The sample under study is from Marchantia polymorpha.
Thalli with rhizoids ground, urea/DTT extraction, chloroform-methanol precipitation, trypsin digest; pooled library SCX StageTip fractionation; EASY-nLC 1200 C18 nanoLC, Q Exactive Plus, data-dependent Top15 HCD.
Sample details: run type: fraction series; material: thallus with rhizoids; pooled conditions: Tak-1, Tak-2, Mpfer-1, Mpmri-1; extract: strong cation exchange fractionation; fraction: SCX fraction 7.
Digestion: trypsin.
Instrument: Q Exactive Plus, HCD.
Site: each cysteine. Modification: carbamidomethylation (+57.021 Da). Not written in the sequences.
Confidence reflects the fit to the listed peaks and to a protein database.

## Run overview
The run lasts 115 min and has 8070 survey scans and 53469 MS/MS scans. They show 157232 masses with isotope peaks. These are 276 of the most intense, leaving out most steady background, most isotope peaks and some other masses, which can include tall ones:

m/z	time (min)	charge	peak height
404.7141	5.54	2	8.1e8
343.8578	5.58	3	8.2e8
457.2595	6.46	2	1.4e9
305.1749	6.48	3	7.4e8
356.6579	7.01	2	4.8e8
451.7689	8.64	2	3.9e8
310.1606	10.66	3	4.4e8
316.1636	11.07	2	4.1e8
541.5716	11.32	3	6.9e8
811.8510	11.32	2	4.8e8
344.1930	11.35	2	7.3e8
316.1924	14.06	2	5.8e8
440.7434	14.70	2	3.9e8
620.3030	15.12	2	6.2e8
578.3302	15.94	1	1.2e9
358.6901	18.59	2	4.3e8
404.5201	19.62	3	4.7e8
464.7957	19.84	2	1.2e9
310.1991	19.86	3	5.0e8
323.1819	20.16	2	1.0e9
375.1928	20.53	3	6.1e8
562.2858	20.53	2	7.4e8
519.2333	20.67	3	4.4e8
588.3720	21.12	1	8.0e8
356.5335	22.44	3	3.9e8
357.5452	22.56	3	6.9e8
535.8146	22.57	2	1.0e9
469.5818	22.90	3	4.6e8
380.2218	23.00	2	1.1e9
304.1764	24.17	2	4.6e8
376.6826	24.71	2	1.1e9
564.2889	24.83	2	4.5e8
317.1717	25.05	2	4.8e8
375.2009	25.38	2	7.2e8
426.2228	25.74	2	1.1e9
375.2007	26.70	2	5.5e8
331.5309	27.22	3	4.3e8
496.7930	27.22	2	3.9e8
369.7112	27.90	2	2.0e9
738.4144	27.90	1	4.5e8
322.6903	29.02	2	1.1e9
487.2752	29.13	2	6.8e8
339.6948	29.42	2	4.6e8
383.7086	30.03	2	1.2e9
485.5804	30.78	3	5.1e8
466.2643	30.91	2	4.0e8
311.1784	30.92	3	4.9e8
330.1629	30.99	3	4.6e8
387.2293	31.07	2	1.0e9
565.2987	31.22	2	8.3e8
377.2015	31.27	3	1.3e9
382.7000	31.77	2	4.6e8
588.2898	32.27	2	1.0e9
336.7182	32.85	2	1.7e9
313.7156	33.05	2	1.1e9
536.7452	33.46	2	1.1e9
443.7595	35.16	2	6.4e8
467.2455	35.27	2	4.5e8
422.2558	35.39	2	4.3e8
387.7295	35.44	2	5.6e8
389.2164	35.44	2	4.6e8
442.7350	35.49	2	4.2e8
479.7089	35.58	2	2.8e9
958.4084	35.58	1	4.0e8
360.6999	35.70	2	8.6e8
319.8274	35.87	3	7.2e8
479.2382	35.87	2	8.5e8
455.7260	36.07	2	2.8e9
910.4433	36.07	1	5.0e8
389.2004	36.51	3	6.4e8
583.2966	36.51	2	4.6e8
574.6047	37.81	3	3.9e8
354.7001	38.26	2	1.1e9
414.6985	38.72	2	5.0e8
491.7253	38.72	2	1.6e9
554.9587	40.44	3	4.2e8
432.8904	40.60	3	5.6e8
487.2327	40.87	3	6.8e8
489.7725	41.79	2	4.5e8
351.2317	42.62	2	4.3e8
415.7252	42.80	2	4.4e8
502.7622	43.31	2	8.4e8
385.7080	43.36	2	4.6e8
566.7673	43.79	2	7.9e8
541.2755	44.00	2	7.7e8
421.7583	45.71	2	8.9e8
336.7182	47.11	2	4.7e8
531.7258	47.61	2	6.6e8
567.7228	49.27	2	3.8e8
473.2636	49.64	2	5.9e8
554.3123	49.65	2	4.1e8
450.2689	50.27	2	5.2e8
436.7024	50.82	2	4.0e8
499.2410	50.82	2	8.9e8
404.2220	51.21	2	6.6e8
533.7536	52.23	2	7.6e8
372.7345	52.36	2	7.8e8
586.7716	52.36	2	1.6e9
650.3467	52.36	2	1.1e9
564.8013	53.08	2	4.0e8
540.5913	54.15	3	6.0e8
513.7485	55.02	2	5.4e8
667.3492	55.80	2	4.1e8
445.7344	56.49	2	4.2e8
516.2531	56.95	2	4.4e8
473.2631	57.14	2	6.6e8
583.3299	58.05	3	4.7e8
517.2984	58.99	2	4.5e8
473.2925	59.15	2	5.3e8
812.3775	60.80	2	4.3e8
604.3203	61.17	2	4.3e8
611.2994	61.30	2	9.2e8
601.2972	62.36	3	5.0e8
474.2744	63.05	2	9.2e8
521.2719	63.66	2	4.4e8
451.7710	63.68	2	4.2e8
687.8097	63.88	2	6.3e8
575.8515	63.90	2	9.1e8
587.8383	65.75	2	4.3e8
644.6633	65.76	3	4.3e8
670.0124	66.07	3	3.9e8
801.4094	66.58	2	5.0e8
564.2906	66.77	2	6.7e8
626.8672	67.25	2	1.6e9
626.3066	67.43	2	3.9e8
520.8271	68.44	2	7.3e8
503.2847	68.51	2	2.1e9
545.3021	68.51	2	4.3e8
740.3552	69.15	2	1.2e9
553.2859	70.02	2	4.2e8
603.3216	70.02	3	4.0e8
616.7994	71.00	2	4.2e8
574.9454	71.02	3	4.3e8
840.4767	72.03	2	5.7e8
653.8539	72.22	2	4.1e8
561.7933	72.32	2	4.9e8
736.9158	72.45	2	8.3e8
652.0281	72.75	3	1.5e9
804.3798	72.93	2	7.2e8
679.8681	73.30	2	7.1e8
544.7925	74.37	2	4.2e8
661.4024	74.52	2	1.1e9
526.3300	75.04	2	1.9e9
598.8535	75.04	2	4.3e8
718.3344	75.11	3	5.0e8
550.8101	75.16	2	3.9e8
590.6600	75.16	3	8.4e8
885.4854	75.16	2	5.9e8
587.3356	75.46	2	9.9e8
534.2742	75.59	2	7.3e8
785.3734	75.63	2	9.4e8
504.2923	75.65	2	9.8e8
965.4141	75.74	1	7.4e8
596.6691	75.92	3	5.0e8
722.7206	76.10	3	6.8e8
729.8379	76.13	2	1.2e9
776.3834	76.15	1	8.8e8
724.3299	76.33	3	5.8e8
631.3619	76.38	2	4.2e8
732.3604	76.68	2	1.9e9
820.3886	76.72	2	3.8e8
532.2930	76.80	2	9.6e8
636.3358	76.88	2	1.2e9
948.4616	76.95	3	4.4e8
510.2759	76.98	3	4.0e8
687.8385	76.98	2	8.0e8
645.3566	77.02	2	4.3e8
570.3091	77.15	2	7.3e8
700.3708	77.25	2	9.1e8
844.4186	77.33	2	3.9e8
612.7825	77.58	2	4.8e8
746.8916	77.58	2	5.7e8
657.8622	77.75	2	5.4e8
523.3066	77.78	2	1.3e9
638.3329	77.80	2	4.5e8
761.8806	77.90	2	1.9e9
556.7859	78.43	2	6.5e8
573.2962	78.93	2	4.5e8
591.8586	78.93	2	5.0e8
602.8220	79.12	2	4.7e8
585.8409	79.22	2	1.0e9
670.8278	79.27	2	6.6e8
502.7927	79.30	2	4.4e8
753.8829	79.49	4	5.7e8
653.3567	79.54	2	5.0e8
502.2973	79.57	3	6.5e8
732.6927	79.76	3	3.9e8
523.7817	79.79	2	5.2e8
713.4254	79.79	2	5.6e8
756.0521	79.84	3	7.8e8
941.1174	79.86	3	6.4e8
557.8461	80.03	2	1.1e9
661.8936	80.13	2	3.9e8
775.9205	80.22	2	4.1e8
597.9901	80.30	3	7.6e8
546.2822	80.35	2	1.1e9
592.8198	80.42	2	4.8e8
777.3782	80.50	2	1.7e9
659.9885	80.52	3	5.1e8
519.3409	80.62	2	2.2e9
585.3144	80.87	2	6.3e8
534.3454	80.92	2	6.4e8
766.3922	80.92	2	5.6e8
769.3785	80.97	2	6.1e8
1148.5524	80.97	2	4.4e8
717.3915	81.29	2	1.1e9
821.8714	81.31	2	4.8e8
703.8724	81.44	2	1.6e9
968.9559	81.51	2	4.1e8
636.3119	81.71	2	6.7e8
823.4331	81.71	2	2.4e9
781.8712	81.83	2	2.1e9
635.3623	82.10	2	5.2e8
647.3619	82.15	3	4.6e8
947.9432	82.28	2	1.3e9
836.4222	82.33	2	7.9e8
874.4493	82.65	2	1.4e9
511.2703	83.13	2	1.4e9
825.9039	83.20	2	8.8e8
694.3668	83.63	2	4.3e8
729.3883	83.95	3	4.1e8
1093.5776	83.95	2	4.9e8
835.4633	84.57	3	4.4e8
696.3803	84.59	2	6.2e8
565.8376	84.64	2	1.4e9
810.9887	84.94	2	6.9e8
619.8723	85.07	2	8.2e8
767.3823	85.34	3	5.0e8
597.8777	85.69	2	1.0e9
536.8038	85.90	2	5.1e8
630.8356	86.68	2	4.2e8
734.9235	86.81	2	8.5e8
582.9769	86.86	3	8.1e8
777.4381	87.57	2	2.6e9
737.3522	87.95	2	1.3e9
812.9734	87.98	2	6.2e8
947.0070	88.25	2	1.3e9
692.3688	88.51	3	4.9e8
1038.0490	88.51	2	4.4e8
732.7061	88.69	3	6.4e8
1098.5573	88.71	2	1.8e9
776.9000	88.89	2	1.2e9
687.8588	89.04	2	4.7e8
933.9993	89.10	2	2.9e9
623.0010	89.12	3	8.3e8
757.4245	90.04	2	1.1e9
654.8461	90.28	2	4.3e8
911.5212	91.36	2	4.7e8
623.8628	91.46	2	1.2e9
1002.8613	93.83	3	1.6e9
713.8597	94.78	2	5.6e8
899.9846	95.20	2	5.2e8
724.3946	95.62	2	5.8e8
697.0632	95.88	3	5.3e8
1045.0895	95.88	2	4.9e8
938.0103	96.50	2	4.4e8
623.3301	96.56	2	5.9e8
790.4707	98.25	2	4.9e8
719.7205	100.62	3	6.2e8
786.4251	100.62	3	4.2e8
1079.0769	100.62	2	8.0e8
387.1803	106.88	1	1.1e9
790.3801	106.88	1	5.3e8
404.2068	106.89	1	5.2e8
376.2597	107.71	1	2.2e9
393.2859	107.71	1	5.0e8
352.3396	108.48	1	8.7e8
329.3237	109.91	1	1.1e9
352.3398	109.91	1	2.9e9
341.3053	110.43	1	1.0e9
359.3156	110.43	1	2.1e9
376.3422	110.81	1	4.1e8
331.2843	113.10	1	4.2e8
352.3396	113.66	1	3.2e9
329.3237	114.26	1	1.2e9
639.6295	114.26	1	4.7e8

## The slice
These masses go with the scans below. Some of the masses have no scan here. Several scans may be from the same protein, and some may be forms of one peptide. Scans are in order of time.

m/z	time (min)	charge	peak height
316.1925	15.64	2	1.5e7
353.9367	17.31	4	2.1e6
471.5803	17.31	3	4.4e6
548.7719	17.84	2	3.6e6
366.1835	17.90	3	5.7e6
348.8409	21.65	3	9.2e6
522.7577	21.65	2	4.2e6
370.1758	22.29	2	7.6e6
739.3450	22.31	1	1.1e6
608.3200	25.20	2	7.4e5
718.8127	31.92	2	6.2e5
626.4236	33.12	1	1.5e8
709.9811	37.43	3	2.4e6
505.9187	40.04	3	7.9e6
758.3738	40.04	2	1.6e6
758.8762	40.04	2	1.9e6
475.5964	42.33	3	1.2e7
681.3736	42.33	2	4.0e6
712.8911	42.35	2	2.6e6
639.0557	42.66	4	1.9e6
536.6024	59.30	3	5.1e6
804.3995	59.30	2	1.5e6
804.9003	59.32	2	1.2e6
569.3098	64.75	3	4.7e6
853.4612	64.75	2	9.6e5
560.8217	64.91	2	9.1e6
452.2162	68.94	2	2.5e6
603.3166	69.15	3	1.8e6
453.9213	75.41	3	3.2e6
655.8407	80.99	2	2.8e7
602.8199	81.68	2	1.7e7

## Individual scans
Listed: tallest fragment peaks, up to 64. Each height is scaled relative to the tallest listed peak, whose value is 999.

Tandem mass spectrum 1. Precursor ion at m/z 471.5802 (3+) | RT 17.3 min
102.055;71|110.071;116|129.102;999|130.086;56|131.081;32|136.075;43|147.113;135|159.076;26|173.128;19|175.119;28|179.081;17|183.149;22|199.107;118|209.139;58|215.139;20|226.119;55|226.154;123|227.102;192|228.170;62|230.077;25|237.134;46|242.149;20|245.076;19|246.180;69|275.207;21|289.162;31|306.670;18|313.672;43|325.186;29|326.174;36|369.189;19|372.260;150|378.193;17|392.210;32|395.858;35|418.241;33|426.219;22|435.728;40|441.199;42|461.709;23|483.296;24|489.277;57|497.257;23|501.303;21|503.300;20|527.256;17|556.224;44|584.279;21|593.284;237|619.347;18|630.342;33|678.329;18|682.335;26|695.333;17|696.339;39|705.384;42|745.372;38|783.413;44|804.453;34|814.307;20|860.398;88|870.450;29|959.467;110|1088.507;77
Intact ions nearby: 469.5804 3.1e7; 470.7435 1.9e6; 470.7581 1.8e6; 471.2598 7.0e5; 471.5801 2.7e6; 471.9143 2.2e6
Proposed peptides:
  VKPEVDDEEPKK	firm
From: Cyclin-like domain-containing protein (AXG93_1154s1310, A0A176WRD5)
Ion assignments:
  102.055 immonium E
  129.102 y1-H2O
  130.086 y1-NH3
  147.113 y1
  228.170 b2
  242.149 y4-H2O++
  275.207 y2
  306.670 y5-H2O++
  326.174 b6-NH3++
  372.260 y3
  395.858 y10+++
  441.199 int(PEVD)
  483.296 y4-H2O
  501.303 y4
  556.224 int(PEVDD)
  584.279 y10-H2O++
  593.284 y10++
  630.342 y5
  745.372 y6
  860.398 y7
  959.467 y8
  1088.507 y9

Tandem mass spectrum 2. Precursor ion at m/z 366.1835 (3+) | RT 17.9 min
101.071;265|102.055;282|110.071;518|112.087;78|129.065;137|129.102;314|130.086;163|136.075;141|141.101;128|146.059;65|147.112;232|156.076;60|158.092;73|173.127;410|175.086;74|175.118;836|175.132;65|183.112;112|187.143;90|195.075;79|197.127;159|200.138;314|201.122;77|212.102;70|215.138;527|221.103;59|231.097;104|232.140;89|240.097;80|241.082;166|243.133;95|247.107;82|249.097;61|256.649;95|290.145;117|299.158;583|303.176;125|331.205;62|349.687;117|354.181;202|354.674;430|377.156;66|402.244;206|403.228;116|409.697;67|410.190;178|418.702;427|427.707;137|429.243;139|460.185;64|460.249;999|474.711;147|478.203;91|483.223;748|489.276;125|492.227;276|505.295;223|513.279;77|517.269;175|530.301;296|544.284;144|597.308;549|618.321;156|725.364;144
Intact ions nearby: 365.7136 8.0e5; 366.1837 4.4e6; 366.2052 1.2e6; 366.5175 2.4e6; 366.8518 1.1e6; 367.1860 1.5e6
Proposed peptides:
  LEEQHGLDR	firm
From: Pre-mRNA-splicing factor SYF1 (AXG93_2036s1020, A0A176VVV3)
Ion assignments:
  101.071 immonium Q
  102.055 immonium E
  110.071 immonium H
  112.087 immonium R-NH3
  158.092 y1-NH3
  175.118 y1
  215.138 a2
  243.133 b2
  290.145 y2
  299.158 y5++
  354.181 y6-H2O++
  354.674 y6-NH3++
  403.228 y3
  418.702 y7-H2O++
  427.707 y7++
  460.249 y4
  483.223 y8-H2O++
  492.227 y8++
  597.308 y5
  725.364 y6

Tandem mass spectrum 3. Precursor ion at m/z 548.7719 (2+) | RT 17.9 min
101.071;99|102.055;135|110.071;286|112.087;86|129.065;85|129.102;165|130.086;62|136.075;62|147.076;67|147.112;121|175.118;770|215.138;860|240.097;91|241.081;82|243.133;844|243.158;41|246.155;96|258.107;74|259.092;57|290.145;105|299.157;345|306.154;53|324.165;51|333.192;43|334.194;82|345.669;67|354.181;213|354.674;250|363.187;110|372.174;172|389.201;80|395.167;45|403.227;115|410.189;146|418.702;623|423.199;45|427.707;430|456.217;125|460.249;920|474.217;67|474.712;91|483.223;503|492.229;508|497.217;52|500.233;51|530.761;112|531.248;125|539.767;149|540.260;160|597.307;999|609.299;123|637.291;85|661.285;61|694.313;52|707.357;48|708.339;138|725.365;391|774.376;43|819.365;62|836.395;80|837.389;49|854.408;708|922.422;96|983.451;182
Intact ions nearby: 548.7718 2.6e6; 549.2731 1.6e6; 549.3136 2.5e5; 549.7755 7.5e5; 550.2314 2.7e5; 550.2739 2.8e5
Same neutral mass as scan 2, in a different charge state and at about the same time. Recurring here: scan 2's y2, y3, y4, y5, y5++, y6, y7++ and y8++.
Proposed peptides:
  LEEQHGLDR	firm
From: Pre-mRNA-splicing factor SYF1 (AXG93_2036s1020, A0A176VVV3)
Ion assignments:
  101.071 immonium Q
  102.055 immonium E
  110.071 immonium H
  112.087 immonium R-NH3
  175.118 y1
  215.138 a2
  240.097 int(EQ-H2O)
  241.081 int(EE-H2O)
  243.133 b2
  258.107 int(EQ)
  259.092 int(EE)
  290.145 y2
  299.157 y5++
  354.181 y6-H2O++
  354.674 y6-NH3++
  363.187 y6++
  372.174 b3
  395.167 int(EQH)
  403.227 y3
  418.702 y7-H2O++
  423.199 int(HGLD)
  427.707 y7++
  460.249 y4
  483.223 y8-H2O++
  492.229 y8++
  500.233 b4
  539.767 precursor-H2O++
  540.260 precursor-NH3++
  597.307 y5
  609.299 a5
  637.291 b5
  694.313 b6
  707.357 y6-H2O
  708.339 y6-NH3
  725.365 y6
  836.395 y7-H2O
  837.389 y7-NH3
  854.408 y7
  922.422 b8
  983.451 y8

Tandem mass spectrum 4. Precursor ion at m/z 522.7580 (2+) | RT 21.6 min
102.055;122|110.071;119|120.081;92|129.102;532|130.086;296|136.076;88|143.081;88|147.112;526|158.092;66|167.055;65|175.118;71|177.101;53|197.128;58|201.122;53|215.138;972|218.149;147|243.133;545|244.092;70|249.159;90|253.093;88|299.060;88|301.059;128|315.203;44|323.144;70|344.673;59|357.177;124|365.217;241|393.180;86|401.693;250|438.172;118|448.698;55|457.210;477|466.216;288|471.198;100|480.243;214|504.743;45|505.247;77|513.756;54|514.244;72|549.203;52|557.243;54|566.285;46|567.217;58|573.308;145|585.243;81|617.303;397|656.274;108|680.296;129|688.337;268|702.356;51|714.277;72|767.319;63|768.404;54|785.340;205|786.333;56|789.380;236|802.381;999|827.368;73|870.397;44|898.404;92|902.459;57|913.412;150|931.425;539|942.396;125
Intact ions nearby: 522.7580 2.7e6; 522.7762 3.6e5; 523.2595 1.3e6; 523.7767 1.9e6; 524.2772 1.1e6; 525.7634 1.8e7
Proposed peptides:
  IENAHDFAK	firm
From: Serine aminopeptidase S33 domain-containing protein (Mp_3g11480, A0AAF6AZQ3)
Ion assignments:
  102.055 immonium E
  110.071 immonium H
  120.081 immonium F
  129.102 y1-H2O
  130.086 y1-NH3
  147.112 y1
  201.122 y2-NH3
  215.138 a2
  218.149 y2
  243.133 b2
  244.092 int(EN)
  253.093 int(HD)
  323.144 int(NAH)
  344.673 y6++
  357.177 b3
  365.217 y3
  393.180 y7-NH3++
  401.693 y7++
  438.172 int(NAHD)
  457.210 y8-H2O++
  466.216 y8++
  471.198 int(AHDF)
  480.243 y4
  513.756 precursor-H2O++
  514.244 precursor-NH3++
  617.303 y5
  680.296 b6
  688.337 y6
  802.381 y7
  827.368 b7
  898.404 b8
  913.412 y8-H2O
  931.425 y8

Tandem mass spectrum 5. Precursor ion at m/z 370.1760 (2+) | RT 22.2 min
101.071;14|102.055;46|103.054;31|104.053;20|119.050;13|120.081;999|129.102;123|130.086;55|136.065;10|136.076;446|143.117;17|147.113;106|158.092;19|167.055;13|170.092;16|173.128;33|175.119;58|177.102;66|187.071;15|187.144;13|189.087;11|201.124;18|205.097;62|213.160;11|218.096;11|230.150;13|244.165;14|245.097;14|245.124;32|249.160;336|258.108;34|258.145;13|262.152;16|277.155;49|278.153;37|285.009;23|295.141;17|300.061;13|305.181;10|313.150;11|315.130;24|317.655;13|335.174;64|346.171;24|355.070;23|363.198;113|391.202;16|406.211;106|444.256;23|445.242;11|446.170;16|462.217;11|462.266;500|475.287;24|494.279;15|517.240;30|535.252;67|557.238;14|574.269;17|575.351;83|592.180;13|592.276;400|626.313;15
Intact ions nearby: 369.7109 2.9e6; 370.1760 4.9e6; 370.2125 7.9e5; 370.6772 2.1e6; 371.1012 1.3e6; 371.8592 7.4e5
Proposed peptides:
  FGEAGMK	firm
From: Serine aminopeptidase S33 domain-containing protein (Mp_3g11480, A0AAF6AZQ3)
Ion assignments:
  102.055 immonium E
  104.053 immonium M
  120.081 immonium F
  129.102 y1-H2O
  130.086 y1-NH3
  147.113 y1
  177.102 a2
  187.071 int(GE)
  205.097 b2
  258.108 int(GEA)
  278.153 y2
  315.130 int(GEAG)
  335.174 y3
  406.211 y4
  517.240 y5-H2O
  535.252 y5
  574.269 y6-H2O
  592.276 y6

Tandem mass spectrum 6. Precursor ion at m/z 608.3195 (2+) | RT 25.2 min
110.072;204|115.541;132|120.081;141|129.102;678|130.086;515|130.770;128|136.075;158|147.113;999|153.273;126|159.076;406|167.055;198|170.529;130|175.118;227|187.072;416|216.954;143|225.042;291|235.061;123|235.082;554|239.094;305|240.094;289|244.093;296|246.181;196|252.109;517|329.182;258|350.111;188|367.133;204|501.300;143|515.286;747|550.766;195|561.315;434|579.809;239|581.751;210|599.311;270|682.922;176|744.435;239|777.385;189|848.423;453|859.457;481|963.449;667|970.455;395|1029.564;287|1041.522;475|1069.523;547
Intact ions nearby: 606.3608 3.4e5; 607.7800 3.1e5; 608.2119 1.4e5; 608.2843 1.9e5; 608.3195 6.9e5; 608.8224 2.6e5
Proposed peptides:
  GEGLDSRPSAVK	firm
From: Cyclin-like domain-containing protein (AXG93_1154s1310, A0A176WRD5)
Ion assignments:
  129.102 y1-H2O
  130.086 y1-NH3
  147.113 y1
  159.076 a2
  187.072 b2
  244.093 b3
  246.181 y2
  501.300 y5
  515.286 y10++
  579.809 y11++
  599.311 precursor-H2O++
  744.435 y7
  859.457 y8
  970.455 b10
  1029.564 y10
  1069.523 b11

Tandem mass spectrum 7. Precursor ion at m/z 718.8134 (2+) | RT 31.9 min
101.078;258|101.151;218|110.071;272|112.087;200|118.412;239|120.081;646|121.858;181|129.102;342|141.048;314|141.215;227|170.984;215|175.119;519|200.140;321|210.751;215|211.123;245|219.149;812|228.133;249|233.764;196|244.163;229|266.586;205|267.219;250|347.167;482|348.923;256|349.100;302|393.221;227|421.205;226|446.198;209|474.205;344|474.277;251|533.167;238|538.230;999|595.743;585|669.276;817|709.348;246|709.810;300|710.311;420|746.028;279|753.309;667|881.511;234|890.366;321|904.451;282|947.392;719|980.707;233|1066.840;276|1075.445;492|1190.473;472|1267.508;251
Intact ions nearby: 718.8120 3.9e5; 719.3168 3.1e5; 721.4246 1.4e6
Proposed peptides:
  VFDGAGHNYEGDR	firm
From: Serine aminopeptidase S33 domain-containing protein (Mp_3g11480, A0AAF6AZQ3)
Ion assignments:
  110.071 immonium H
  112.087 immonium R-NH3
  120.081 immonium F
  175.119 y1
  219.149 a2
  347.167 y3
  474.205 y8++
  538.230 y10++
  595.743 y11++
  669.276 y12++
  709.810 precursor-H2O++
  710.311 precursor-NH3++
  753.309 y6
  890.366 y7
  947.392 y8
  1075.445 y10
  1190.473 y11

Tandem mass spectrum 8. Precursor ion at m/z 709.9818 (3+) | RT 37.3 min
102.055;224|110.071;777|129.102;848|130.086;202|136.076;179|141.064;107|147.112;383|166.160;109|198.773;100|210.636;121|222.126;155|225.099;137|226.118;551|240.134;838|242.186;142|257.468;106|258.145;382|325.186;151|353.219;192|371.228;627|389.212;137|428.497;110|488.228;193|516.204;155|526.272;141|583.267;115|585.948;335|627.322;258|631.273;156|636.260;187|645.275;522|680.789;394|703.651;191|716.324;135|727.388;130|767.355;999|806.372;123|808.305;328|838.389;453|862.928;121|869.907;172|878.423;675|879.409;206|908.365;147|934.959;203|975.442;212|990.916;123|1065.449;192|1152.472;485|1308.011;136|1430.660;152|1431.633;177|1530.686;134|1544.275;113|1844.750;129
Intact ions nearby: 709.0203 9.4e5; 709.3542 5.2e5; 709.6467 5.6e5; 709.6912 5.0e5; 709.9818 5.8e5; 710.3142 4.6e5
Proposed peptides:
  RDDEYEVSASHAPSSGYEK isolated at M+1	good
From: Cyclin-like domain-containing protein (AXG93_1154s1310, A0A176WRD5)
Ion assignments:
  102.055 immonium E
  110.071 immonium H
  129.102 y1-H2O
  130.086 y1-NH3
  136.076 immonium Y
  147.112 y1
  225.099 int(SH)
  258.145 y2-H2O
  488.228 y9++
  516.204 b4
  583.267 y5
  636.260 b11-H2O++
  645.275 b11++
  680.789 b12++
  703.651 precursor-H2O+++
  716.324 y14-NH3++
  767.355 y7
  806.372 y15++
  808.305 b6
  838.389 y8
  975.442 y9
  990.916 b18++
  1065.449 b9
  1152.472 b10
  1430.660 y14-H2O
  1431.633 y14-NH3

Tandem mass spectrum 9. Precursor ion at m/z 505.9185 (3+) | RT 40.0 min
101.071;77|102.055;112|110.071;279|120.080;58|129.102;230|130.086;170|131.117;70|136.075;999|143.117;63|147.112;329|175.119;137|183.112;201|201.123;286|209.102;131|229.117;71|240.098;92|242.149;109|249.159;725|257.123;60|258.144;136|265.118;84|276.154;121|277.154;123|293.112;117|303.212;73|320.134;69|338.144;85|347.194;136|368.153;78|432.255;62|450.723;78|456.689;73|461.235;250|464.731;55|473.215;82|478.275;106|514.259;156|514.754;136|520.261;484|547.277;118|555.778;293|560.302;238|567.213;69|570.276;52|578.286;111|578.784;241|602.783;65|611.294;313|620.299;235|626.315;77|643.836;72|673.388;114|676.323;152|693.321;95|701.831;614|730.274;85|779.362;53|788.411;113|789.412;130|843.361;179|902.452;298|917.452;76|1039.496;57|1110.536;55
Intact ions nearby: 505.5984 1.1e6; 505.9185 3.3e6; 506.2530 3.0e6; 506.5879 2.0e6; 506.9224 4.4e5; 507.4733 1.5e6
Proposed peptides:
  LYEAHNDIVNAEK	firm
From: Pre-mRNA-splicing factor SYF1 (AXG93_2036s1020, A0A176VVV3)
Ion assignments:
  102.055 immonium E
  110.071 immonium H
  129.102 y1-H2O
  130.086 y1-NH3
  136.075 immonium Y
  147.112 y1
  201.123 int(DI-CO)
  209.102 int(AH)
  229.117 int(DI)
  249.159 a2
  258.144 y2-H2O
  265.118 int(YE-CO)
  276.154 y2
  277.154 b2
  293.112 int(YE)
  320.134 int(EAH-H2O)
  338.144 int(EAH)
  347.194 y3
  461.235 y4
  520.261 y9++
  555.778 y10++
  560.302 y5
  611.294 y11-H2O++
  620.299 y11++
  673.388 y6
  676.323 b12-H2O++
  693.321 y12-NH3++
  701.831 y12++
  788.411 y7
  843.361 b7
  902.452 y8

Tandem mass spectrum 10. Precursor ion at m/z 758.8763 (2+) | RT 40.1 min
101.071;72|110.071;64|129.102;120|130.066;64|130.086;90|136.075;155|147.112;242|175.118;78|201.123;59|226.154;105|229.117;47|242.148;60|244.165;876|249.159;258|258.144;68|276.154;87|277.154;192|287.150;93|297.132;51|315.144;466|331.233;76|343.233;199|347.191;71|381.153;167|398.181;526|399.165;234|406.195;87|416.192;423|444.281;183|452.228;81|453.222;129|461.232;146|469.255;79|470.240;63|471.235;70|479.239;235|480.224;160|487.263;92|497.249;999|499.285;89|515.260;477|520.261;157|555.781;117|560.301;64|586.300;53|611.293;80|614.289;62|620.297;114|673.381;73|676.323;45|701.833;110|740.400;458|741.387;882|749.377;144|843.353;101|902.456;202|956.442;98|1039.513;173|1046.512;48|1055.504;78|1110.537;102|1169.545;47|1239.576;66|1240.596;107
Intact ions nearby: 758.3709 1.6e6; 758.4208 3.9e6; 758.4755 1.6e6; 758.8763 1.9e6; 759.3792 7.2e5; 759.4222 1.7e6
Proposed peptides:
  LYEAHNDIVNAEK isolated at M+1	firm
From: Pre-mRNA-splicing factor SYF1 (AXG93_2036s1020, A0A176VVV3)
Ion assignments:
  110.071 immonium H
  129.102 y1-H2O
  130.086 y1-NH3
  136.075 immonium Y
  147.112 y1
  249.159 a2
  258.144 y2-H2O
  276.154 y2
  277.154 b2
  347.191 y3
  406.195 b3
  461.232 y4
  520.261 y9++
  555.781 y10++
  560.301 y5
  611.293 y11-H2O++
  614.289 b5
  620.297 y11++
  673.381 y6
  676.323 b12-H2O++
  701.833 y12++
  749.377 precursor-H2O++
  843.353 b7
  902.456 y8
  956.442 b8
  1039.513 y9
  1055.504 b9
  1110.537 y10
  1169.545 b10
  1239.576 y11
  1240.596 b11

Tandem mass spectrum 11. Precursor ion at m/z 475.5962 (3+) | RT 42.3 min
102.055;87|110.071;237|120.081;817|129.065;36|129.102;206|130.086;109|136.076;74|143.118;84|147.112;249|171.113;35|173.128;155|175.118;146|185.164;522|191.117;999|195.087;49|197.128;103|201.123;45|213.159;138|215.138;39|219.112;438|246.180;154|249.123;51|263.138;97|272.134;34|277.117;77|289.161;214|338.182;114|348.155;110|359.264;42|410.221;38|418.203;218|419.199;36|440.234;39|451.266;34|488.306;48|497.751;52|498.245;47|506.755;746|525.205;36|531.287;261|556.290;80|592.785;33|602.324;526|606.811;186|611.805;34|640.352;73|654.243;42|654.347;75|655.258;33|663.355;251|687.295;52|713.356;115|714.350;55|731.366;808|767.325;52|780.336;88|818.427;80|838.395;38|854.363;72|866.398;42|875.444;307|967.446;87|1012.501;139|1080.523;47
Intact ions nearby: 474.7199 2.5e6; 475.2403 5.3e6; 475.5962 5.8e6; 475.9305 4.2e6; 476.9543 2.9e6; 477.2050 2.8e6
Proposed peptides:
  VLTVHGSQDEIVK	firm
From: Serine aminopeptidase S33 domain-containing protein (Mp_3g11480, A0AAF6AZQ3)
Ion assignments:
  102.055 immonium E
  110.071 immonium H
  129.102 y1-H2O
  130.086 y1-NH3
  147.112 y1
  185.164 a2
  213.159 b2
  246.180 y2
  338.182 int(TVH)
  359.264 y3
  451.266 int(LTVH)
  488.306 y4
  497.751 y9-H2O++
  498.245 y9-NH3++
  506.755 y9++
  556.290 y10++
  606.811 y11++
  654.347 y12-H2O++
  663.355 y12++
  818.427 y7
  875.444 y8
  1012.501 y9

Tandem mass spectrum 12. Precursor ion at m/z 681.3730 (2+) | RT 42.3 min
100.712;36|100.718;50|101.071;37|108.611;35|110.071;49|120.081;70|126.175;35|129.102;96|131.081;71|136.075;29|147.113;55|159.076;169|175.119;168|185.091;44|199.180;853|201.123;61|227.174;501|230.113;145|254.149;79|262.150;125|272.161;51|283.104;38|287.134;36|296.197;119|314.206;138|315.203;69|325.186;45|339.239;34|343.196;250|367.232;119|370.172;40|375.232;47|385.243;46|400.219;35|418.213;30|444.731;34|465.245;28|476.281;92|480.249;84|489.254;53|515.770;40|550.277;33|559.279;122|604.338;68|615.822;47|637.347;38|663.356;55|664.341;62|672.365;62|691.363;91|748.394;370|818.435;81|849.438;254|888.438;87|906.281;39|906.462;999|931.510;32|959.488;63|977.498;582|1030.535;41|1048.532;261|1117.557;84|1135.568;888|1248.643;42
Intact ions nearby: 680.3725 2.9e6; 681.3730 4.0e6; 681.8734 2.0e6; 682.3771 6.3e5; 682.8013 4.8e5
Proposed peptides:
  ILSAAGTGSQTISR	firm
From: Cytochrome c-552/DMSO reductase-like haem-binding domain-containing protein (AXG93_3833s1230, A0A176VJZ4)
Ion assignments:
  101.071 immonium Q
  131.081 int(SA-CO)
  159.076 int(SA)
  175.119 y1
  199.180 a2
  201.123 int(LS)
  227.174 b2
  230.113 int(QT)
  254.149 int(LSA-H2O)
  262.150 y2
  272.161 int(LSA)
  287.134 int(SAAG)
  296.197 b3-H2O
  314.206 b3
  325.186 int(QTI-H2O)
  343.196 int(QTI)
  367.232 b4-H2O
  375.232 y3
  385.243 b4
  444.731 y9-H2O++
  476.281 y4
  480.249 y10-H2O++
  489.254 y10++
  515.770 y11-H2O++
  559.279 y12-H2O++
  604.338 y5
  615.822 y13-H2O++
  672.365 precursor-H2O++
  748.394 y7
  849.438 y8
  906.462 y9
  959.488 y10-H2O
  977.498 y10
  1048.532 y11
  1117.557 y12-H2O
  1135.568 y12
  1248.643 y13

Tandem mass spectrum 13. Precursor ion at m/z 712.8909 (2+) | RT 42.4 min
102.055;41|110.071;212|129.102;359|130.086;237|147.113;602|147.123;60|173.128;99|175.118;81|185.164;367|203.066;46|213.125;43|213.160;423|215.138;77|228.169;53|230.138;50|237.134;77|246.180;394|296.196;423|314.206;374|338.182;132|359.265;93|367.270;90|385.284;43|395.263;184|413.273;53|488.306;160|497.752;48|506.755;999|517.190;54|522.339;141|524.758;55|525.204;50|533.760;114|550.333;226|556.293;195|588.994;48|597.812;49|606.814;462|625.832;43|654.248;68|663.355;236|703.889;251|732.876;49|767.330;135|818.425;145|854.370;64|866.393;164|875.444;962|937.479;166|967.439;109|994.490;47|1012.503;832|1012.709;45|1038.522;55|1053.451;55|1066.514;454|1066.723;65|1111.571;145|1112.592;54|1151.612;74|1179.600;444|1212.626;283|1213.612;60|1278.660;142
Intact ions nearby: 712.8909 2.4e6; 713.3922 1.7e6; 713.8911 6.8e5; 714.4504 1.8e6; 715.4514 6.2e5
The same neutral mass as scan 11, in a different charge state and at about the same time. Recurring here: that scan's y4, y7, y8, y9, y9++, y10++, y11++ and y12++.
Proposed peptides:
  VLTVHGSQDEIVK	firm
From: Serine aminopeptidase S33 domain-containing protein (Mp_3g11480, A0AAF6AZQ3)
Ion assignments:
  102.055 immonium E
  110.071 immonium H
  129.102 y1-H2O
  130.086 y1-NH3
  147.113 y1
  185.164 a2
  213.160 b2
  215.138 int(LT)
  228.169 y2-H2O
  237.134 int(VH)
  246.180 y2
  296.196 b3-H2O
  314.206 b3
  338.182 int(TVH)
  359.265 y3
  395.263 b4-H2O
  413.273 b4
  488.306 y4
  497.752 y9-H2O++
  506.755 y9++
  522.339 a5
  524.758 b10-H2O++
  533.760 b10++
  550.333 b5
  556.293 y10++
  597.812 y11-H2O++
  606.814 y11++
  663.355 y12++
  703.889 precursor-H2O++
  818.425 y7
  875.444 y8
  937.479 b9
  994.490 y9-H2O
  1012.503 y9
  1038.522 a10
  1066.514 b10
  1111.571 y10
  1179.600 b11
  1212.626 y11
  1278.660 b12

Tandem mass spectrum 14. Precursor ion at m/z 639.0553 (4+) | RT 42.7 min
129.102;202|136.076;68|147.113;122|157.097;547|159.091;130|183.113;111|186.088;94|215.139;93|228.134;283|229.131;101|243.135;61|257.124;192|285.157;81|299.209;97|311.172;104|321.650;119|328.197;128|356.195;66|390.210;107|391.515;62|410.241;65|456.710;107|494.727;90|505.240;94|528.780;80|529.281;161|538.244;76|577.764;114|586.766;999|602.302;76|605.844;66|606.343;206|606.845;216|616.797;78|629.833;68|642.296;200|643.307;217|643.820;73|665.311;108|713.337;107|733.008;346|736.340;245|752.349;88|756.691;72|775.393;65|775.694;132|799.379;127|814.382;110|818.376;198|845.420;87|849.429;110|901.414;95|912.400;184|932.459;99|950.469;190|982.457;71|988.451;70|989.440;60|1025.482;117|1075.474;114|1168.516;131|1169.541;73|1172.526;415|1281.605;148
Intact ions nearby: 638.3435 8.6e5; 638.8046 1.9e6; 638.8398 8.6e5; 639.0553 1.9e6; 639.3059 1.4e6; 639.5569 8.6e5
Proposed peptides:
  VGAGAPERVEDGELPSSSTAHDQSR isolated at M+1	firm
From: Cyclin-like domain-containing protein (AXG93_1154s1310, A0A176WRD5)
Ion assignments:
  129.102 a2
  157.097 b2
  186.088 int(GAG)
  215.139 int(EL-CO)
  228.134 b3
  243.135 int(EL)
  257.124 int(GAGA)
  285.157 b4
  321.650 y5++
  328.197 a5
  356.195 b5
  390.210 y3
  391.515 y11+++
  494.727 y9++
  505.240 y4
  538.244 y10++
  577.764 y11-H2O++
  586.766 y11++
  642.296 y5
  643.307 y12++
  713.337 y6
  733.008 y20+++
  736.340 y14++
  756.691 y21+++
  775.694 y22+++
  799.379 y23+++
  814.382 y7
  818.376 y24+++
  901.414 y8
  988.451 y9
  1075.474 y10
  1172.526 y11

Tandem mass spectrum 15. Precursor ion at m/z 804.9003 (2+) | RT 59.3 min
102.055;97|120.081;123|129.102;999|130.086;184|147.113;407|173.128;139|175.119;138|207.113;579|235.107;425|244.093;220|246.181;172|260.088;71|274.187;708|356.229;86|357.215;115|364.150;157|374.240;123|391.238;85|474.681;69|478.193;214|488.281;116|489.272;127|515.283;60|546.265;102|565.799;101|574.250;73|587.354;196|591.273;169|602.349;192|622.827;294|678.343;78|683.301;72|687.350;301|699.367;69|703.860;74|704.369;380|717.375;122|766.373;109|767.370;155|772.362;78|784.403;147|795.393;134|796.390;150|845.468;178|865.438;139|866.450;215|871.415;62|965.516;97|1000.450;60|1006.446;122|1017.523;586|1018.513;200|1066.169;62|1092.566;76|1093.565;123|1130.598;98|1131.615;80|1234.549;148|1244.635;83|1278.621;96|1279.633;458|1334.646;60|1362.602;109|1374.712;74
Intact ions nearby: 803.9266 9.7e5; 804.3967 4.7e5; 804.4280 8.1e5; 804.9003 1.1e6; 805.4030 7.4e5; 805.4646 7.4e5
Proposed peptides:
  SFENLGDKDLDQVK isolated at M+1	firm
From: Uncharacterized protein (AXG93_773s1610, A0A176WBB2)
Ion assignments:
  102.055 immonium E
  120.081 immonium F
  129.102 y1-H2O
  130.086 y1-NH3
  147.113 y1
  207.113 a2
  235.107 b2
  244.093 int(EN)
  246.181 y2
  356.229 y3-H2O
  357.215 y3-NH3
  364.150 b3
  374.240 y3
  478.193 b4
  489.272 y4
  565.799 y10++
  574.250 b5-NH3
  591.273 b5
  602.349 y5
  622.827 y11++
  678.343 y12-H2O++
  687.350 y12++
  699.367 y6-H2O
  717.375 y6
  795.393 precursor-H2O++
  845.468 y7
  1006.446 b9
  1017.523 y9
  1130.598 y10
  1234.549 b11
  1244.635 y11
  1362.602 b12

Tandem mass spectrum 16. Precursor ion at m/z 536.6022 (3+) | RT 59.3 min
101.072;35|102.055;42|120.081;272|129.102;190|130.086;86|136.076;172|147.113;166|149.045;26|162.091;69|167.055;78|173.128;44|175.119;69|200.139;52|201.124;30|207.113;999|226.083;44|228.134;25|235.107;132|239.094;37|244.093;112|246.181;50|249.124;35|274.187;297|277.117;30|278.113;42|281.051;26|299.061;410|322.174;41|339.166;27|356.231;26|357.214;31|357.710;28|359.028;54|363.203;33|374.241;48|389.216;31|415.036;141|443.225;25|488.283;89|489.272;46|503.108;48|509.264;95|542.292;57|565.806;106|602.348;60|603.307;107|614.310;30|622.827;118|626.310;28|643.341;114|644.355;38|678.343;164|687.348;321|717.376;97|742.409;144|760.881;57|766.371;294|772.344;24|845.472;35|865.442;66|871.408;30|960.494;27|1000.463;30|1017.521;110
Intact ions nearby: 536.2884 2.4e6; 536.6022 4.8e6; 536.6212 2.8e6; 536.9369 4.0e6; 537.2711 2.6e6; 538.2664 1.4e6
Proposed peptides:
  SFENLGDKDLDQVK	firm
From: Uncharacterized protein (AXG93_773s1610, A0A176WBB2)
Ion assignments:
  101.072 immonium Q
  102.055 immonium E
  120.081 immonium F
  129.102 y1-H2O
  130.086 y1-NH3
  147.113 y1
  200.139 int(NL-CO)
  207.113 a2
  226.083 int(EN-H2O)
  228.134 int(NL)
  235.107 b2
  244.093 int(EN)
  246.181 y2
  249.124 int(FE-CO)
  277.117 int(FE)
  356.231 y3-H2O
  357.214 y3-NH3
  374.241 y3
  509.264 y9++
  565.806 y10++
  602.348 y5
  614.310 y11-NH3++
  622.827 y11++
  678.343 y12-H2O++
  687.348 y12++
  717.376 y6
  760.881 y13++
  845.472 y7
  960.494 y8
  1017.521 y9
Another precursor seems to contribute: SLKGEQVVYDVDVR [z=3] - y1 175.119, b2 201.124, y2 274.187, y3 389.216, y4 488.283, y5 603.307, b6 643.341, b7 742.409, y6 766.371, y7 865.442

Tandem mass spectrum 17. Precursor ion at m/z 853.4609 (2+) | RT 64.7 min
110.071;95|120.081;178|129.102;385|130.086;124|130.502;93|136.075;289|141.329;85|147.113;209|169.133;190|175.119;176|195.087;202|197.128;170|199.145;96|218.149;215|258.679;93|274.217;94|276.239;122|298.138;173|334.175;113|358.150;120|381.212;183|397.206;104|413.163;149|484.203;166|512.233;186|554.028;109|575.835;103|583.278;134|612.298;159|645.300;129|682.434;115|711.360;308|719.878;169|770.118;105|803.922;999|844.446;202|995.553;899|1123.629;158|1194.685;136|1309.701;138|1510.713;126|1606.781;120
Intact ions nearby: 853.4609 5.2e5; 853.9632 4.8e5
Proposed peptides:
  VPAEDAKPLYLQYAK	firm
From: Pre-mRNA-splicing factor SYF1 (AXG93_2036s1020, A0A176VVV3)
Ion assignments:
  129.102 y1-H2O
  130.086 y1-NH3
  136.075 immonium Y
  147.113 y1
  169.133 a2
  197.128 b2
  218.149 y2
  298.138 int(PAE)
  381.212 y3
  397.206 b4
  413.163 int(PAED)
  484.203 int(PAEDA)
  512.233 b5
  612.298 int(PAEDAK)
  711.360 b7
  719.878 y12++
  803.922 y14++
  844.446 precursor-H2O++
  995.553 y8
  1194.685 y10
  1309.701 y11

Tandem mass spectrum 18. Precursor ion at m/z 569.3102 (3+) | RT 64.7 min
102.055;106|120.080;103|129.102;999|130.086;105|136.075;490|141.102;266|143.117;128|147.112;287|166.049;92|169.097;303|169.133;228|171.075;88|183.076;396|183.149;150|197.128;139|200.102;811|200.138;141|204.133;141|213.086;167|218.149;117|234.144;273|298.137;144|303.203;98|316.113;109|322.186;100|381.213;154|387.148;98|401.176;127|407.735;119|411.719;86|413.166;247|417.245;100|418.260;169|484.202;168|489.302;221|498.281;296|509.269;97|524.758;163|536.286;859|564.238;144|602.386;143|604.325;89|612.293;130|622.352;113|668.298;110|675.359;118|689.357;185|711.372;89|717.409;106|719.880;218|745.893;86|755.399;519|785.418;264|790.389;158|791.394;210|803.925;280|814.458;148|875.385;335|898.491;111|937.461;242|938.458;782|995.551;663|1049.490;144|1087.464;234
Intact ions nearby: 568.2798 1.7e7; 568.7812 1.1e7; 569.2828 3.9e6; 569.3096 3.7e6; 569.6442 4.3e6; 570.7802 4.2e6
Same neutral mass as scan 17, at another charge and at about the same time. Recurring here: scan 17's b2, b7, y1, y2, y3, y8, y12++ and y14++.
Proposed peptides:
  VPAEDAKPLYLQYAK	firm
From: Pre-mRNA-splicing factor SYF1 (AXG93_2036s1020, A0A176VVV3)
Ion assignments:
  102.055 immonium E
  129.102 y1-H2O
  130.086 y1-NH3
  136.075 immonium Y
  147.112 y1
  169.133 a2
  197.128 b2
  200.138 y2-H2O
  218.149 y2
  298.137 int(PAE)
  316.113 int(AED)
  381.213 y3
  387.148 int(AEDA)
  413.166 int(PAED)
  484.202 int(PAEDA)
  498.281 y8++
  509.269 y4
  536.286 y14+++
  612.293 int(PAEDAK)
  622.352 y5
  711.372 b7
  719.880 y12++
  755.399 y13++
  785.418 y6
  791.394 b8-NH3
  803.925 y14++
  898.491 y7
  995.551 y8

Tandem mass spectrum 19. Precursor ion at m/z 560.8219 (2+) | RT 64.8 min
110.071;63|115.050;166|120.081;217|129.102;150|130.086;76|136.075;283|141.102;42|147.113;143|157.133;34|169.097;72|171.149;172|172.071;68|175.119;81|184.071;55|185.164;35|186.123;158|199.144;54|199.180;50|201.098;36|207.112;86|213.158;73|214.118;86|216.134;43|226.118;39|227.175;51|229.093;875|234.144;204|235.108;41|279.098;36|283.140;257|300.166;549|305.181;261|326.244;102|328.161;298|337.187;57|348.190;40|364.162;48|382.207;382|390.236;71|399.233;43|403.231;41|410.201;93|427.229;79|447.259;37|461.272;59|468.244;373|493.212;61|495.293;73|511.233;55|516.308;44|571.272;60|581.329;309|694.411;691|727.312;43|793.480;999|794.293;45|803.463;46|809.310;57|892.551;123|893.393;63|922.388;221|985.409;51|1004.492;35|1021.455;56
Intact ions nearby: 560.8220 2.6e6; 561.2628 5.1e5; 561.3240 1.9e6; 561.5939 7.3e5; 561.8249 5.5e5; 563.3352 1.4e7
Proposed peptides:
  GGNVVLLYASK	firm
From: Serine aminopeptidase S33 domain-containing protein (Mp_3g11480, A0AAF6AZQ3)
Ion assignments:
  115.050 b2
  129.102 y1-H2O
  130.086 y1-NH3
  136.075 immonium Y
  147.113 y1
  171.149 int(VV-CO)
  172.071 int(GN)
  185.164 int(VL-CO)
  186.123 int(NV-CO)
  199.144 int(VV)
  199.180 int(LL-CO)
  201.098 a3
  207.112 int(YA-CO)
  213.158 int(VL)
  214.118 int(NV)
  216.134 y2-H2O
  227.175 int(LL)
  229.093 b3
  234.144 y2
  235.108 int(YA)
  300.166 a4
  305.181 y3
  326.244 int(VLL)
  328.161 b4
  348.190 int(LYA)
  390.236 int(LLY)
  399.233 a5
  410.201 b5-NH3
  427.229 b5
  461.272 int(LLYA)
  468.244 y4
  581.329 y5
  694.411 y6
  793.480 y7
  892.551 y8

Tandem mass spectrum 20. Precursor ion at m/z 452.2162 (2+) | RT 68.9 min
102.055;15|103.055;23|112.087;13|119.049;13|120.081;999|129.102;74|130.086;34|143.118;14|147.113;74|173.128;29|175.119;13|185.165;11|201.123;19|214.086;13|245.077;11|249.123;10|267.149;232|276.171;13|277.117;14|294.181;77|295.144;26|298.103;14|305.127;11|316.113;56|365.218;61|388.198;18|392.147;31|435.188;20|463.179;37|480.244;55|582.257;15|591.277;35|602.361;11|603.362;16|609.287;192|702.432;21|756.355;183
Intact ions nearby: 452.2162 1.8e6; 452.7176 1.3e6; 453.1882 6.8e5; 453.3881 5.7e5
Proposed peptides:
  FFEDAFK	firm
From: Pre-mRNA-splicing factor SYF1 (AXG93_2036s1020, A0A176VVV3)
Ion assignments:
  102.055 immonium E
  120.081 immonium F
  129.102 y1-H2O
  130.086 y1-NH3
  147.113 y1
  245.077 int(ED)
  249.123 int(FE-CO)
  267.149 a2
  276.171 y2-H2O
  277.117 int(FE)
  294.181 y2
  295.144 b2
  298.103 int(EDA-H2O)
  316.113 int(EDA)
  365.218 y3
  392.147 int(FED)
  463.179 int(FEDA)
  480.244 y4
  591.277 y5-H2O
  609.287 y5
  756.355 y6

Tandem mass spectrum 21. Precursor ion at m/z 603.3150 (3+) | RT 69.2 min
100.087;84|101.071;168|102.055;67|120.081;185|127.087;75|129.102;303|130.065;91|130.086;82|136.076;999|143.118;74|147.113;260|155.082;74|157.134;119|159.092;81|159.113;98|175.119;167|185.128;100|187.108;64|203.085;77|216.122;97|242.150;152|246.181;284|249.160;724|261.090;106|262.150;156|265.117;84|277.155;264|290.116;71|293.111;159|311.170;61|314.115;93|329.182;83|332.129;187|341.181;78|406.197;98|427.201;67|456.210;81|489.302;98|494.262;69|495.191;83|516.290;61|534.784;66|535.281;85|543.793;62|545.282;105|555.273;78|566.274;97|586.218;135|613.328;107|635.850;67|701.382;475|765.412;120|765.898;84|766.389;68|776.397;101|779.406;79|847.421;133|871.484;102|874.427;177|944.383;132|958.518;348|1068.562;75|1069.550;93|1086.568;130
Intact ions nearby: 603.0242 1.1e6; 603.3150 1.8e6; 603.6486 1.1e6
Proposed peptides:
  IYEMAIQSGLPDKDVK isolated at M+1	firm
From: Pre-mRNA-splicing factor SYF1 (AXG93_2036s1020, A0A176VVV3)
Ion assignments:
  101.071 immonium Q
  102.055 immonium E
  129.102 y1-H2O
  130.086 y1-NH3
  136.076 immonium Y
  147.113 y1
  157.134 int(AI-CO)
  185.128 int(AI)
  203.085 int(MA)
  242.150 int(IQ)
  246.181 y2
  249.160 a2
  261.090 int(EM)
  265.117 int(YE-CO)
  277.155 b2
  293.111 int(YE)
  311.170 int(IQS-H2O)
  314.115 int(EMA-H2O)
  329.182 int(IQS)
  332.129 int(EMA)
  341.181 int(PDK)
  406.197 b3
  456.210 int(PDKD)
  489.302 y4
  495.191 int(YEMA)
  534.784 y10-H2O++
  535.281 y10-NH3++
  543.793 y10++
  555.273 int(PDKDV)
  635.850 y12++
  701.382 y6
  765.898 y14++
  847.421 y15++
  871.484 y8
  958.518 y9
  1068.562 y10-H2O
  1069.550 y10-NH3
  1086.568 y10

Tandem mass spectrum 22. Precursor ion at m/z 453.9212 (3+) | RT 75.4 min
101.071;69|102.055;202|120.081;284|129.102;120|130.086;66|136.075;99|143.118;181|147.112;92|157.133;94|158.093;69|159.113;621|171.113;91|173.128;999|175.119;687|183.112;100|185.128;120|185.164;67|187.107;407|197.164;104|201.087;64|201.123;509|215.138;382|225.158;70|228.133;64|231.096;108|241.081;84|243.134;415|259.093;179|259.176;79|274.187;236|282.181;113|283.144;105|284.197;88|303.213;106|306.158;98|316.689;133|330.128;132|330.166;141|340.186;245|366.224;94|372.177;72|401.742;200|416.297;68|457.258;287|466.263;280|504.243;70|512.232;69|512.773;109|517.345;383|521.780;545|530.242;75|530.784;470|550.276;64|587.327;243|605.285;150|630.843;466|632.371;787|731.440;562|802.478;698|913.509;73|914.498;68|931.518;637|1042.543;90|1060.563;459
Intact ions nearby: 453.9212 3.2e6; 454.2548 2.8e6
Proposed peptides:
  VSLEEAVDTLKR	firm
From: Pre-mRNA-splicing factor SYF1 (AXG93_2036s1020, A0A176VVV3)
Ion assignments:
  102.055 immonium E
  143.118 int(AV-CO)
  158.093 y1-NH3
  159.113 a2
  171.113 int(AV)
  173.128 int(SL-CO)
  175.119 y1
  183.112 int(SL-H2O)
  187.107 b2
  201.087 int(EA)
  201.123 int(SL)
  215.138 int(TL)
  231.096 int(EE-CO)
  241.081 int(EE-H2O)
  243.134 int(LE)
  259.093 int(EE)
  259.176 y4++
  282.181 b3-H2O
  303.213 y2
  316.689 y5++
  330.128 int(EEA)
  330.166 int(SLE)
  366.224 y6++
  372.177 int(LEE)
  401.742 y7++
  416.297 y3
  457.258 y8-H2O++
  466.263 y8++
  517.345 y4
  521.780 y9-H2O++
  530.784 y9++
  587.327 y10++
  630.843 y11++
  632.371 y5
  731.440 y6
  802.478 y7
  913.509 y8-H2O
  914.498 y8-NH3
  931.518 y8
  1042.543 y9-H2O
  1060.563 y9

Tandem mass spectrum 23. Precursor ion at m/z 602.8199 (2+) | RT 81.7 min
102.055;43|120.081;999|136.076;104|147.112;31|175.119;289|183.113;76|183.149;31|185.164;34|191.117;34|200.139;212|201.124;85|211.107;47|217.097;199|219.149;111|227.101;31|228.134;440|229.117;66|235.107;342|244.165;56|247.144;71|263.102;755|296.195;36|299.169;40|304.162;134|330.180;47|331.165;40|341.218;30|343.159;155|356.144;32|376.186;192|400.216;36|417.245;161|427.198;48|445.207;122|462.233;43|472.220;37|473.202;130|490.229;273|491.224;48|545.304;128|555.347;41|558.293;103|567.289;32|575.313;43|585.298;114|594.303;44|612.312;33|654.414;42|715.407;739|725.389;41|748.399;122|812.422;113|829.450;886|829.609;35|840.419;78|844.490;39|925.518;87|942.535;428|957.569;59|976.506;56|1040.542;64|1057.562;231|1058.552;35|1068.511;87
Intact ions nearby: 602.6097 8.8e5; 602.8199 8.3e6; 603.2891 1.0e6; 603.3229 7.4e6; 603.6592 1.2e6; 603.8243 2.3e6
Proposed peptides:
  FDLNIGQLER	firm
From: Serine aminopeptidase S33 domain-containing protein (Mp_3g11480, A0AAF6AZQ3)
Ion assignments:
  102.055 immonium E
  120.081 immonium F
  175.119 y1
  200.139 int(LN-CO)
  201.124 int(DL-CO)
  228.134 int(LN)
  229.117 int(DL)
  235.107 a2
  263.102 b2
  299.169 int(IGQ)
  304.162 y2
  341.218 int(LNI)
  343.159 int(DLN)
  376.186 b3
  400.216 y3-NH3
  417.245 y3
  462.233 a4
  472.220 b4-H2O
  473.202 b4-NH3
  490.229 b4
  545.304 y4
  585.298 b5-H2O
  594.303 precursor-NH3++
  715.407 y6
  812.422 y7-NH3
  829.450 y7
  942.535 y8
  1040.542 y9-NH3
  1057.562 y9

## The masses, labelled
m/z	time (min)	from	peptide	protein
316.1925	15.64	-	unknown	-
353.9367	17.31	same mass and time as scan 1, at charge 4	VKPEVDDEEPKK	Cyclin-like domain-containing protein (A0A176WRD5)
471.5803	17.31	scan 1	VKPEVDDEEPKK	Cyclin-like domain-containing protein (A0A176WRD5)
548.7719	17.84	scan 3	LEEQHGLDR	Pre-mRNA-splicing factor SYF1 (A0A176VVV3)
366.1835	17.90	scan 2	LEEQHGLDR	Pre-mRNA-splicing factor SYF1 (A0A176VVV3)
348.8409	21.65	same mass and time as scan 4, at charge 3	IENAHDFAK	Serine aminopeptidase S33 domain-containing protein (A0AAF6AZQ3)
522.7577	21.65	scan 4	IENAHDFAK	Serine aminopeptidase S33 domain-containing protein (A0AAF6AZQ3)
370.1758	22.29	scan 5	FGEAGMK	Serine aminopeptidase S33 domain-containing protein (A0AAF6AZQ3)
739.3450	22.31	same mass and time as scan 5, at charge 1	FGEAGMK	Serine aminopeptidase S33 domain-containing protein (A0AAF6AZQ3)
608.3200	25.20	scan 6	GEGLDSRPSAVK	Cyclin-like domain-containing protein (A0A176WRD5)
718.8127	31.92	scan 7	VFDGAGHNYEGDR	Serine aminopeptidase S33 domain-containing protein (A0AAF6AZQ3)
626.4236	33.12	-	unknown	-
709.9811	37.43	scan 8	RDDEYEVSASHAPSSGYEK isolated at M+1	Cyclin-like domain-containing protein (A0A176WRD5)
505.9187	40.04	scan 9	LYEAHNDIVNAEK	Pre-mRNA-splicing factor SYF1 (A0A176VVV3)
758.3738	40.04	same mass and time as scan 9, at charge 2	LYEAHNDIVNAEK	Pre-mRNA-splicing factor SYF1 (A0A176VVV3)
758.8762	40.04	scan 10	LYEAHNDIVNAEK isolated at M+1	Pre-mRNA-splicing factor SYF1 (A0A176VVV3)
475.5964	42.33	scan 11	VLTVHGSQDEIVK	Serine aminopeptidase S33 domain-containing protein (A0AAF6AZQ3)
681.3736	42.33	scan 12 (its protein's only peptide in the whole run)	ILSAAGTGSQTISR	Cytochrome c-552/DMSO reductase-like haem-binding domain-containing protein (A0A176VJZ4) (rests on one peptide)
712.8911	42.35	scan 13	VLTVHGSQDEIVK	Serine aminopeptidase S33 domain-containing protein (A0AAF6AZQ3)
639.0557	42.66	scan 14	VGAGAPERVEDGELPSSSTAHDQSR isolated at M+1	Cyclin-like domain-containing protein (A0A176WRD5)
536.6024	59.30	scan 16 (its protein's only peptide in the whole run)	SFENLGDKDLDQVK	Uncharacterized protein (A0A176WBB2) (rests on one peptide)
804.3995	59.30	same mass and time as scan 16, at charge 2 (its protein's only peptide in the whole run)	SFENLGDKDLDQVK	Uncharacterized protein (A0A176WBB2) (rests on one peptide)
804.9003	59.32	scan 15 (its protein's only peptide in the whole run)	SFENLGDKDLDQVK isolated at M+1	Uncharacterized protein (A0A176WBB2) (rests on one peptide)
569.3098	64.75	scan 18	VPAEDAKPLYLQYAK	Pre-mRNA-splicing factor SYF1 (A0A176VVV3)
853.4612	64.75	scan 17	VPAEDAKPLYLQYAK	Pre-mRNA-splicing factor SYF1 (A0A176VVV3)
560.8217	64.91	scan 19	GGNVVLLYASK	Serine aminopeptidase S33 domain-containing protein (A0AAF6AZQ3)
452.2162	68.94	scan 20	FFEDAFK	Pre-mRNA-splicing factor SYF1 (A0A176VVV3)
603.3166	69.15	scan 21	IYEMAIQSGLPDKDVK isolated at M+1	Pre-mRNA-splicing factor SYF1 (A0A176VVV3)
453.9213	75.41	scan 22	VSLEEAVDTLKR	Pre-mRNA-splicing factor SYF1 (A0A176VVV3)
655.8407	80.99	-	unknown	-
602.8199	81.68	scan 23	FDLNIGQLER	Serine aminopeptidase S33 domain-containing protein (A0AAF6AZQ3)

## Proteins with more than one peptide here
- Scans 1, 6, 8 and 14: 4 peptides of Cyclin-like domain-containing protein (AXG93_1154s1310, A0A176WRD5). These scans cover residues 339-357, 496-507, 531-542 and 639-663 of its 757 residues.
- Scans 2, 3, 9, 10, 17, 18, 20, 21 and 22: 6 peptides of Pre-mRNA-splicing factor SYF1 (AXG93_2036s1020, A0A176VVV3). These scans cover residues 437-449, 569-575, 623-646, 687-702 and 790-801 of its 920 residues.
- Scans 4, 5, 7, 11, 13, 19 and 23: 6 peptides of Serine aminopeptidase S33 domain-containing protein (Mp_3g11480, A0AAF6AZQ3). These scans cover residues 212-222, 236-252, 299-320 and 329-341 of its 359 residues.